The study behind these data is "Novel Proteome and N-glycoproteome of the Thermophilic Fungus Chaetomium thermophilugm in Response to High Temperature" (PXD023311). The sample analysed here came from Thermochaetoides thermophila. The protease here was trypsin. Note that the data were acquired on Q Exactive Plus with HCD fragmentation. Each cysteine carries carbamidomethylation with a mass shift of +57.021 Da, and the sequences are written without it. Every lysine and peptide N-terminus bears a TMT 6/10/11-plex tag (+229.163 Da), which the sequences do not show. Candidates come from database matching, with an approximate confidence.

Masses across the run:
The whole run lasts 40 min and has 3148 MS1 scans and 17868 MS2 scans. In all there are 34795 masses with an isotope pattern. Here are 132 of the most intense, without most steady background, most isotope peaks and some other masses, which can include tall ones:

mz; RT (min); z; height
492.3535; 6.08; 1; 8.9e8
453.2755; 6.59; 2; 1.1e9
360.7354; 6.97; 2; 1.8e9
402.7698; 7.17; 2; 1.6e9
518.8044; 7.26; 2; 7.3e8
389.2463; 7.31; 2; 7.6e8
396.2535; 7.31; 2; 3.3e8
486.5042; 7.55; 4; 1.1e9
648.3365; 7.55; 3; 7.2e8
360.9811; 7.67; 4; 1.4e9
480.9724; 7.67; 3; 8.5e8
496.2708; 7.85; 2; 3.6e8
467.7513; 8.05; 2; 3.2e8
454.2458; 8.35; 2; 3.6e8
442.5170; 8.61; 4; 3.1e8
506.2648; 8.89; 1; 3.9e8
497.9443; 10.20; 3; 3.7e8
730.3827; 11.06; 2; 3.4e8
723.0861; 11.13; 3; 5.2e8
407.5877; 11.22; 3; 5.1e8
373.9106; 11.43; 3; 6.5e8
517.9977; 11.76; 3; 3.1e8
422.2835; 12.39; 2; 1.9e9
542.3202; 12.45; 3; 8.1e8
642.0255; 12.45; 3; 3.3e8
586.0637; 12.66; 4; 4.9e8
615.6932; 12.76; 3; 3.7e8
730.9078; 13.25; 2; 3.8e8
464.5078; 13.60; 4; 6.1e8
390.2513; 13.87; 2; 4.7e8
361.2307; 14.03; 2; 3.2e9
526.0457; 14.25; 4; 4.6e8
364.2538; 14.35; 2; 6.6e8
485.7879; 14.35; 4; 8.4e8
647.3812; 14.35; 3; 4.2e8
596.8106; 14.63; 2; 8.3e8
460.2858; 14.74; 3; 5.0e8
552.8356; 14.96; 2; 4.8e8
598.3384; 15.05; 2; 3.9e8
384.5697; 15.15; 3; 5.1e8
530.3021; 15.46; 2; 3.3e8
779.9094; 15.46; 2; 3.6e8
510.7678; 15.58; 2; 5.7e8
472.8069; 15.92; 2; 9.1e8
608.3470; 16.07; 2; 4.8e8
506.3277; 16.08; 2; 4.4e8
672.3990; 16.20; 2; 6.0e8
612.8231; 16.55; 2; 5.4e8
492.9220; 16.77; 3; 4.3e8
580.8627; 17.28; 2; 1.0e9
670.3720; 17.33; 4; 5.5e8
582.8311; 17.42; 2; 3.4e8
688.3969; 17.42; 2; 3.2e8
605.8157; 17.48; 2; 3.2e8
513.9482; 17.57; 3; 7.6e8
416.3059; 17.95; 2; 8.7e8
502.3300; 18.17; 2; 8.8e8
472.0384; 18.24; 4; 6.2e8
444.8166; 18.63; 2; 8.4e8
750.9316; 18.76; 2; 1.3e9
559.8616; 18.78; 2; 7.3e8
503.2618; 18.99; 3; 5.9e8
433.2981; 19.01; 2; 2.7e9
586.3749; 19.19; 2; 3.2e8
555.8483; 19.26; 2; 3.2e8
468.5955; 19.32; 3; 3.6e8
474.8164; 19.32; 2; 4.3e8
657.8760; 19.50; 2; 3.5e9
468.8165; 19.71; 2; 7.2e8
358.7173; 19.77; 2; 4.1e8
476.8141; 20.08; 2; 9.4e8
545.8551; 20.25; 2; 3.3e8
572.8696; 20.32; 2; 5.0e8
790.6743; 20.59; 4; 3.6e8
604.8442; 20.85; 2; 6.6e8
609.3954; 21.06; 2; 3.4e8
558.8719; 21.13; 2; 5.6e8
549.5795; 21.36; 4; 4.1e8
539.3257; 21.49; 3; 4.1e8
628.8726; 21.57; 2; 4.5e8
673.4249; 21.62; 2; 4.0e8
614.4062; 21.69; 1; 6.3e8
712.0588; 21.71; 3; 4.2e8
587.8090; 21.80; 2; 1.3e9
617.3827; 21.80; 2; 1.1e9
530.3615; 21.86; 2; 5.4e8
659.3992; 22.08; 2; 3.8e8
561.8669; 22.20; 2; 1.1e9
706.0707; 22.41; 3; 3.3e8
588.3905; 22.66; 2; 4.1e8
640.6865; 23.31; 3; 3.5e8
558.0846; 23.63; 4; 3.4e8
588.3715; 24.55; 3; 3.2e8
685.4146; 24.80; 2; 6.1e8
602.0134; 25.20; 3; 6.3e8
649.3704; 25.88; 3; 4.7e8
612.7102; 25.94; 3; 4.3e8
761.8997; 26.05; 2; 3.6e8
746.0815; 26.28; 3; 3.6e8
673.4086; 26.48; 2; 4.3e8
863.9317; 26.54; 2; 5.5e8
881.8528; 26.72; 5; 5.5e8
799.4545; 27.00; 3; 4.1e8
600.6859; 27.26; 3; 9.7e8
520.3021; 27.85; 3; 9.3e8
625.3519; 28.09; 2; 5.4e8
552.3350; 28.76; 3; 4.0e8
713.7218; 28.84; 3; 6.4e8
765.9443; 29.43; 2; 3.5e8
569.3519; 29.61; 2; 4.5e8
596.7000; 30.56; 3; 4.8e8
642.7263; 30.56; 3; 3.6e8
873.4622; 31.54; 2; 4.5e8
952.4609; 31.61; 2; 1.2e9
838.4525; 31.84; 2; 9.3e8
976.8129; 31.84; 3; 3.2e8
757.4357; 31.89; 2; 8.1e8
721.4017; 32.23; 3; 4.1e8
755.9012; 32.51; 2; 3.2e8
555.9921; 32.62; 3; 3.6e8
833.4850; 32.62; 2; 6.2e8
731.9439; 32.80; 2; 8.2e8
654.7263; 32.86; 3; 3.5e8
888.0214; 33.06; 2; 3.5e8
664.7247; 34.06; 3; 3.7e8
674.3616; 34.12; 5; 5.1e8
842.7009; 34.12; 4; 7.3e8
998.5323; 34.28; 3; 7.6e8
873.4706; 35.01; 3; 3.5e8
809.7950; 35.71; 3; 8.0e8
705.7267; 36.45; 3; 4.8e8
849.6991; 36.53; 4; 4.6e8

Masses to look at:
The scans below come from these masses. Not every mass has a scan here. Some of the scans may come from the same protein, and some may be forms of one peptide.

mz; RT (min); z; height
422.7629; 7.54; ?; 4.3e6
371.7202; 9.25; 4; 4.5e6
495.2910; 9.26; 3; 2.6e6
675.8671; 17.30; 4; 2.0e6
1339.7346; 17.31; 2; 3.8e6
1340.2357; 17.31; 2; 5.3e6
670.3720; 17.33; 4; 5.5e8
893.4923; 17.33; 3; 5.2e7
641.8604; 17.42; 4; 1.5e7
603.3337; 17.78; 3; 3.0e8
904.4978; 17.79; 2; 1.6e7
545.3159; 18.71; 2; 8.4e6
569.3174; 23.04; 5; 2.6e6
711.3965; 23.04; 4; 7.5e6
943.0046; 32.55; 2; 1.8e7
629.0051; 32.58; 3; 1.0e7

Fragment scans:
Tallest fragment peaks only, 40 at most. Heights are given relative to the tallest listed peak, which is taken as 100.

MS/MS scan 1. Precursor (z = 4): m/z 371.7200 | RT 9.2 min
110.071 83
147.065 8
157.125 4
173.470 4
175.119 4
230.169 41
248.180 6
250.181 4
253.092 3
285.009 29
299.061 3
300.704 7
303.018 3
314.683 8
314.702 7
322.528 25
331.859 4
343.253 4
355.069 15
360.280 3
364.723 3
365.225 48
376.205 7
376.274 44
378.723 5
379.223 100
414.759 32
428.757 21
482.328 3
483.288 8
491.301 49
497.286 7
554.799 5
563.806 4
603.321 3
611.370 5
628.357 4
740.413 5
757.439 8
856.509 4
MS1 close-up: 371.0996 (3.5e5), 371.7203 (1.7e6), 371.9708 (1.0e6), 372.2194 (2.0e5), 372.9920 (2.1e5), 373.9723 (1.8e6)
Annotation:
110.07 imm H
230.17 tag ion
250.18 b2^2
253.09 int(HD)
314.68 y3^2
314.70 b3^2
331.86 b6^3
343.25 b1
376.27 y1
379.22 b4^2
428.76 b5^2
482.33 b2-NH3
491.30 y2
497.29 b6^2
554.80 b7^2
611.37 b3-NH3
628.36 y3
740.41 b4-NH3
757.44 b4
856.51 b5
Likeliest peptide: LREEVHDK (0.99)
From: GST N-terminal domain-containing protein (CTHT_0061770, G0SFE6, Chaetomium thermophilum)

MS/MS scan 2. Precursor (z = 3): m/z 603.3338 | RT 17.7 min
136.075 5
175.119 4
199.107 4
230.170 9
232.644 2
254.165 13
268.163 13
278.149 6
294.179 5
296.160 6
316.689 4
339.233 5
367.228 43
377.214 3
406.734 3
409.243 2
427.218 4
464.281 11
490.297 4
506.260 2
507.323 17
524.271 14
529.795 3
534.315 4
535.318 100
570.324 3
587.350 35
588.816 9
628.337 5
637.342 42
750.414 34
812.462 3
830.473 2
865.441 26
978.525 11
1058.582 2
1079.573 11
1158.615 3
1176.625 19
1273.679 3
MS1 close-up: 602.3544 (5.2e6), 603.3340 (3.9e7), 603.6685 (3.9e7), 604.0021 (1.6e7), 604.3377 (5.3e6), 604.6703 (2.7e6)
Annotation:
136.08 imm Y
175.12 y1
199.11 int(PT)
230.17 tag ion
232.64 b2^2
268.16 b3^2
278.15 int(PPT-H2O)
294.18 y5^2
296.16 int(PPT)
316.69 b4^2
339.23 a1
367.23 b1
377.21 y3
406.73 b6-H2O^2
409.24 int(PPTI)
427.22 int(PTID)
464.28 b2
490.30 y4
507.32 a3
524.27 int(PPTID)
529.80 b8^2
535.32 b3
570.32 y5-NH3
587.35 y5
588.82 y10^2
628.34 y11-H2O^2
637.34 y11^2
750.41 y6
812.46 b6-H2O
830.47 b6
865.44 y7
978.53 y8
1058.58 b8
1079.57 y9
1158.62 y10-H2O
1176.63 y10
1273.68 y11
Likeliest peptide: HPAPPTIDYPLTTR (0.99)
From: Uncharacterized protein (CTHT_0013550, G0S1G8, Chaetomium thermophilum)

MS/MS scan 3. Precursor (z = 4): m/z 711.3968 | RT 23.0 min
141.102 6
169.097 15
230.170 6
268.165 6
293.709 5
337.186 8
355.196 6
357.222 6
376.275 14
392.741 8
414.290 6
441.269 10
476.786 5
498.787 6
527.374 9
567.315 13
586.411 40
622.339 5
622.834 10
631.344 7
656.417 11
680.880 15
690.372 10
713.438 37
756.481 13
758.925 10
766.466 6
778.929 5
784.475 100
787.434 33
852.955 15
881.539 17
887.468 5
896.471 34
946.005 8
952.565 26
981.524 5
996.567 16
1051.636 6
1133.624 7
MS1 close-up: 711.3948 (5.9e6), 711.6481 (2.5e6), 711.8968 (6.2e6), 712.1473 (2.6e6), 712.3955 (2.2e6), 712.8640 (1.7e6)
Annotation:
141.10 int(AP-CO)
169.10 int(AP)
230.17 tag ion
268.17 int(PAV)
293.71 y3^2
355.20 int(PAVS)
376.28 y1
414.29 b2
441.27 y6^2
498.79 y7^2
527.37 b3
567.32 y8^2
586.41 y3
622.34 y9-H2O^2
622.83 y9-NH3^2
631.34 y9^2
656.42 b4
680.88 y10^2
713.44 b5
756.48 a6
758.93 y12^2
766.47 b6-H2O
778.93 y13-NH3^2
784.48 b6
787.43 y13^2
852.96 y14^2
887.47 y15-H2O^2
896.47 y15^2
946.01 y16^2
952.57 b8
981.52 b18^2
996.57 y7
1051.64 b9
1133.62 y8
Likeliest peptide: ALLEGAPAVSMGGVVQHN[Deamidated]GTHPIK (0.98)
From: K Homology domain-containing protein (CTHT_0025510, G0S5Z9, Chaetomium thermophilum)

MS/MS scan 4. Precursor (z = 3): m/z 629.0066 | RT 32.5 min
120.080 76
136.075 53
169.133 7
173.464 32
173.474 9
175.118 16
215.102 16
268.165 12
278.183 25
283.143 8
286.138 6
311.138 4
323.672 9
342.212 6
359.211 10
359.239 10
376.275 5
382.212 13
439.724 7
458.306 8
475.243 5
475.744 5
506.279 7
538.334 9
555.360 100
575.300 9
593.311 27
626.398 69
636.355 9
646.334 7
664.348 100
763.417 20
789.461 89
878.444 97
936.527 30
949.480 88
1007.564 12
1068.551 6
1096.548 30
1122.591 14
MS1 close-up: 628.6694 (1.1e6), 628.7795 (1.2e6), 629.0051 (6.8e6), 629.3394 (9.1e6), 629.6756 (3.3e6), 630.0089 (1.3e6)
Annotation:
120.08 imm F
136.08 imm Y
175.12 y1
215.10 int(VD)
268.17 int(APV)
278.18 y5^2
283.14 int(FY-CO)
286.14 int(AVD)
311.14 int(FY)
342.21 y3-NH3
359.21 b1
359.24 y3
458.31 y4
506.28 b2
538.33 y5-NH3
555.36 y5
575.30 b3-H2O
593.31 b3
626.40 y6
636.36 a4
646.33 b4-H2O
664.35 b4
763.42 b5
789.46 y7
878.44 b6
936.53 y8
949.48 b7
1007.56 y9
1068.55 a8
1096.55 b8
1122.59 y10
Likeliest peptide: EFSAVDAFYAPVALR (0.99)
From: GST N-terminal domain-containing protein (CTHT_0061770, G0SFE6, Chaetomium thermophilum)

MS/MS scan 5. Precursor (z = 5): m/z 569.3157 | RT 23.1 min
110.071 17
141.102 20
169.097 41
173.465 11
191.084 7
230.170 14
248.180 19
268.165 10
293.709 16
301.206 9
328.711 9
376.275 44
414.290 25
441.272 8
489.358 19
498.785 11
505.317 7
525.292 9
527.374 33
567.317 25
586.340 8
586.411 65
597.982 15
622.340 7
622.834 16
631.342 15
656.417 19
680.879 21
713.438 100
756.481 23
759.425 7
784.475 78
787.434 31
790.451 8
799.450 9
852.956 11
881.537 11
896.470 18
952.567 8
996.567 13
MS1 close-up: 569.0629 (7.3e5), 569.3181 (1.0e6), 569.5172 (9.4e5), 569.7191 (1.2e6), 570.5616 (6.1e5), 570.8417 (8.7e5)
Same neutral mass as scan 3, at another charge and at about the same time. Recurring here: scan 3's y7, y7^2, y8^2, y9^2, y10^2, y13^2, y14^2 and y15^2.
Annotation:
110.07 imm H
141.10 int(AP-CO)
169.10 int(AP)
230.17 tag ion
268.17 int(PAV)
293.71 y3^2
301.21 b1
376.28 y1
414.29 b2
441.27 y6^2
489.36 y2
498.79 y7^2
525.29 y13^3
527.37 b3
567.32 y8^2
586.41 y3
597.98 y15^3
622.34 y9-H2O^2
622.83 y9-NH3^2
631.34 y9^2
656.42 b4
680.88 y10^2
713.44 b5
756.48 a6
784.48 b6
787.43 y13^2
852.96 y14^2
896.47 y15^2
952.57 b8
996.57 y7
Likeliest peptide: ALLEGAPAVSMGGVVQHN[Deamidated]GTHPIK (0.99)
From: K Homology domain-containing protein (CTHT_0025510, G0S5Z9, Chaetomium thermophilum)

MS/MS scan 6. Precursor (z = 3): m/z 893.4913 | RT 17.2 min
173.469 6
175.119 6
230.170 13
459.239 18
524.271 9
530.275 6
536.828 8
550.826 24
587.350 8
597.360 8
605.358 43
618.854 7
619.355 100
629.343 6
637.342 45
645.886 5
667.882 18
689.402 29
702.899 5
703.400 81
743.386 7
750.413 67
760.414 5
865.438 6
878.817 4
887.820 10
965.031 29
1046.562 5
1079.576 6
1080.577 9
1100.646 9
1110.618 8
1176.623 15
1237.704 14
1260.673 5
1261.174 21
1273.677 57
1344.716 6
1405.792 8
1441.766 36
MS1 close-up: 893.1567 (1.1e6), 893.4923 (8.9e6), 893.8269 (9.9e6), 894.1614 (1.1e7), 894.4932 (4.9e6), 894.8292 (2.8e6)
Relative to scan 2, the neutral mass is about 870.47 Da heavier. The peaks in common include scan 2's y1, y5, y6, y7, y9, y10, y11 and y11^2. Moved by the same mass, divided by the ion's charge: that scan's b1 to 1237.70 (b7 here), b2^2 to 667.88 (b8^2 here), b3 to 1405.79 (b9 here), b3^2 to 703.40 (b9^2 here), b8^2 to 965.03 (b14^2 here).
Annotation:
175.12 y1
230.17 tag ion
459.24 b2
524.27 int(PPTID)
530.28 b3
550.83 b6^2
587.35 y5
619.36 b7^2
629.34 b4
637.34 y11^2
667.88 b8^2
703.40 b9^2
743.39 b5
750.41 y6
865.44 y7
887.82 prec-NH3^3
965.03 b14^2
1046.56 b15^2
1079.58 y9
1100.65 b6
1110.62 y18^2
1176.62 y10
1237.70 b7
1273.68 y11
1344.72 y12
1405.79 b9
1441.77 y13
Likeliest peptide: NDAVNKHPAPPTIDYPLTTR (0.99)
From: Uncharacterized protein (CTHT_0013550, G0S1G8, Chaetomium thermophilum)

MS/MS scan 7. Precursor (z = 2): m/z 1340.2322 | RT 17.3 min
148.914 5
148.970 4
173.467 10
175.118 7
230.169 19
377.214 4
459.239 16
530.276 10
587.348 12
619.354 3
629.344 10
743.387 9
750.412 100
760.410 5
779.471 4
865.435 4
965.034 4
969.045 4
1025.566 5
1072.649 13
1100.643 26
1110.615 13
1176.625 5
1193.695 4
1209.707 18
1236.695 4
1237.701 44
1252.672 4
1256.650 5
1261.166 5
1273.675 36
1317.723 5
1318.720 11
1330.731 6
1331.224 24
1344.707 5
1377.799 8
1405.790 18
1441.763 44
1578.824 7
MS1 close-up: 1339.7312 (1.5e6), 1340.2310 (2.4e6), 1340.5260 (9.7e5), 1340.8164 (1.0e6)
Annotation:
175.12 y1
230.17 tag ion
377.21 y3
459.24 b2
530.28 b3
587.35 y5
629.34 b4
743.39 b5
750.41 y6
865.44 y7
965.03 b14^2
1025.57 y16^2
1072.65 a6
1100.64 b6
1110.62 y18^2
1176.63 y10
1209.71 a7
1237.70 b7
1252.67 b19^2
1256.65 y11-NH3
1273.68 y11
1317.72 b8-NH3
1318.72 b8-NH3 isotope
1330.73 prec-H2O^2
1331.22 prec-NH3^2
1344.71 y12
1377.80 a9
1405.79 b9
1441.76 y13
1578.82 y14
Likeliest peptide: NDAVNKHPAPPTIDYPLTTR as its M+1 isotope (0.99)
From: Uncharacterized protein (CTHT_0013550, G0S1G8, Chaetomium thermophilum)

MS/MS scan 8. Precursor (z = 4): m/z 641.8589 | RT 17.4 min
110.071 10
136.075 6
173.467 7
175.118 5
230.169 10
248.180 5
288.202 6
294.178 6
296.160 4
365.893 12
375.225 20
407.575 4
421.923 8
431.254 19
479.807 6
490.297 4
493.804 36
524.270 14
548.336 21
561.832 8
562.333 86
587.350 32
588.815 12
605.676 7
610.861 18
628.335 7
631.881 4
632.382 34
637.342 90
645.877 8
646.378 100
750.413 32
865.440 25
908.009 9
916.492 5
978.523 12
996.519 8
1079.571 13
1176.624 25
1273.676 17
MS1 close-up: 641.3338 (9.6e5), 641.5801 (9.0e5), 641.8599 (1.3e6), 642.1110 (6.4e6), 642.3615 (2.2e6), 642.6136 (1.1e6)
Against scan 6, the neutral mass is about 114.05 Da lighter. The peaks in common include that scan's y1, y5, y6, y7, y9, y10, y11 and y11^2. Shifted by that mass, divided by the ion's charge: that scan's b6^2 to 493.80 (b5^2 here), b7^2 to 562.33 (b6^2 here), b8^2 to 610.86 (b7^2 here), b9^2 to 646.38 (b8^2 here), b14^2 to 908.01 (b13^2 here).
Annotation:
110.07 imm H
136.08 imm Y
175.12 y1
230.17 tag ion
294.18 y5^2
296.16 int(PPT)
375.23 b6^3
407.58 b7^3
431.25 b8^3
490.30 y4
493.80 b5^2
524.27 int(PPTID)
562.33 b6^2
587.35 y5
588.82 y10^2
605.68 b13^3
610.86 b7^2
628.34 y11-H2O^2
637.34 y11^2
646.38 b8^2
750.41 y6
865.44 y7
908.01 b13^2
978.52 y8
1079.57 y9
1176.62 y10
1273.68 y11
Likeliest peptide: DAVNKHPAPPTIDYPLTTR (0.99)
From: Uncharacterized protein (CTHT_0013550, G0S1G8, Chaetomium thermophilum)

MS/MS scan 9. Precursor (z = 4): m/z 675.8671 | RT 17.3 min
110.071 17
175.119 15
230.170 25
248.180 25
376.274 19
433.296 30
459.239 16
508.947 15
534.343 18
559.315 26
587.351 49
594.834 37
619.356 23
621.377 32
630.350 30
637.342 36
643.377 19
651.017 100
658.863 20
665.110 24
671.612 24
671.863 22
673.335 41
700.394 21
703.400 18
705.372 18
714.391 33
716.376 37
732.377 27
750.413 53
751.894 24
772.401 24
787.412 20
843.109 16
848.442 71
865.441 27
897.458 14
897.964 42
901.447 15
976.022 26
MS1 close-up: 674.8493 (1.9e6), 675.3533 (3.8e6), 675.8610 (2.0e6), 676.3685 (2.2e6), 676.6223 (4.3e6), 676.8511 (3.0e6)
Annotation: no assignments
Likeliest peptide: none found

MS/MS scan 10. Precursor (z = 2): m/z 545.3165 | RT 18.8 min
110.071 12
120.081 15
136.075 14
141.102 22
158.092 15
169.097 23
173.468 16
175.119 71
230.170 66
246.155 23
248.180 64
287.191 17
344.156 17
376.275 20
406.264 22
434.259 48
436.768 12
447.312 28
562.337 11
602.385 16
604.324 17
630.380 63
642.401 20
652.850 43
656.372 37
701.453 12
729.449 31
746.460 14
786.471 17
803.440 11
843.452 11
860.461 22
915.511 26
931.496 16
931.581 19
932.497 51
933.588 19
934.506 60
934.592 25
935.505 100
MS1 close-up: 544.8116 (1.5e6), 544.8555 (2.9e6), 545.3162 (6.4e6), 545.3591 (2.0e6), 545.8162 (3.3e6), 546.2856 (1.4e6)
Annotation:
120.08 imm F
158.09 y1-NH3
175.12 y1
230.17 tag ion
287.19 b1
344.16 y3-NH3
406.26 a2
434.26 b2
602.39 a4
630.38 b4
656.37 y6
701.45 a5
729.45 b5
786.47 b6
803.44 y7
915.51 b7
Likeliest peptide: GFPVVGER (0.99)
From: NADP-dependent oxidoreductase domain-containing protein (CTHT_0067010, G0SGN7, Chaetomium thermophilum)

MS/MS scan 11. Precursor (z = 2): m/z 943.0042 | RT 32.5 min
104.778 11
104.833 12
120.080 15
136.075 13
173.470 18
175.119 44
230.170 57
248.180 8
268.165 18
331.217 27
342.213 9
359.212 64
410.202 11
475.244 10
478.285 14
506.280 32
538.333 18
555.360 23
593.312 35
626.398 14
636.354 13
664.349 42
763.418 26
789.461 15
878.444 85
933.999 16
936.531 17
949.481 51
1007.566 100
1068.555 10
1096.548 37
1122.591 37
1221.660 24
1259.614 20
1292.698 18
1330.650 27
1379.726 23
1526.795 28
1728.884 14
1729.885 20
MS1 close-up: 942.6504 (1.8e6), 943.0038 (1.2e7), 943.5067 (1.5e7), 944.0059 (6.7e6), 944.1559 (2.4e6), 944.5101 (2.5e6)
The same neutral mass as scan 4, in a different charge state and at about the same time. Recurring here: scan 4's b8, y1, y5, y6, y7, y8, y9 and y10.
Annotation:
120.08 imm F
136.08 imm Y
175.12 y1
230.17 tag ion
268.17 int(APV)
331.22 a1
342.21 y3-NH3
359.21 b1
478.29 a2
506.28 b2
538.33 y5-NH3
555.36 y5
593.31 b3
626.40 y6
636.35 a4
664.35 b4
763.42 b5
789.46 y7
878.44 b6
934.00 prec-H2O^2
936.53 y8
949.48 b7
1007.57 y9
1068.56 a8
1096.55 b8
1122.59 y10
1221.66 y11
1259.61 b9
1292.70 y12
1330.65 b10
1379.73 y13
Likeliest peptide: EFSAVDAFYAPVALR (0.99)
From: GST N-terminal domain-containing protein (CTHT_0061770, G0SFE6, Chaetomium thermophilum)

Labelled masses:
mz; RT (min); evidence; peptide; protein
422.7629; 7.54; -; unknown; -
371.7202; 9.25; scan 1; LREEVHDK; GST N-terminal domain-containing protein (G0SFE6)
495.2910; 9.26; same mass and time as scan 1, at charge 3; LREEVHDK; GST N-terminal domain-containing protein (G0SFE6)
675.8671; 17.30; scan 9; unknown; -
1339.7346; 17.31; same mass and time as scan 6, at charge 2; NDAVNKHPAPPTIDYPLTTR; Uncharacterized protein (G0S1G8)
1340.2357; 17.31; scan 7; NDAVNKHPAPPTIDYPLTTR as its M+1 isotope; Uncharacterized protein (G0S1G8)
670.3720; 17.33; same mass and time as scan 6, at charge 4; NDAVNKHPAPPTIDYPLTTR; Uncharacterized protein (G0S1G8)
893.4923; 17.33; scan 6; NDAVNKHPAPPTIDYPLTTR; Uncharacterized protein (G0S1G8)
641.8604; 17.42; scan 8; DAVNKHPAPPTIDYPLTTR; Uncharacterized protein (G0S1G8)
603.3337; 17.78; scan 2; HPAPPTIDYPLTTR; Uncharacterized protein (G0S1G8)
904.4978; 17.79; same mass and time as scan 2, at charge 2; HPAPPTIDYPLTTR; Uncharacterized protein (G0S1G8)
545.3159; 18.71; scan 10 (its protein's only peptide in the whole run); GFPVVGER; NADP-dependent oxidoreductase domain-containing protein (G0SGN7) (rests on one peptide)
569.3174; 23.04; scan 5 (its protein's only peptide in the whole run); ALLEGAPAVSMGGVVQHN[Deamidated]GTHPIK; K Homology domain-containing protein (G0S5Z9) (rests on one peptide)
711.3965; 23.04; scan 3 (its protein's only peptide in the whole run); ALLEGAPAVSMGGVVQHN[Deamidated]GTHPIK; K Homology domain-containing protein (G0S5Z9) (rests on one peptide)
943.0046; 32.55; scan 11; EFSAVDAFYAPVALR; GST N-terminal domain-containing protein (G0SFE6)
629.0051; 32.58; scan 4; EFSAVDAFYAPVALR; GST N-terminal domain-containing protein (G0SFE6)

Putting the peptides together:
- Scans 1, 4 and 11: 2 peptides of GST N-terminal domain-containing protein (CTHT_0061770, G0SFE6, Chaetomium thermophilum). These scans cover residues 502-516 and 557-564 of its 581 residues.
- Scans 2, 6, 7 and 8: 3 peptides of Uncharacterized protein (CTHT_0013550, G0S1G8, Chaetomium thermophilum). These scans cover residues 8-27 of its 291 residues.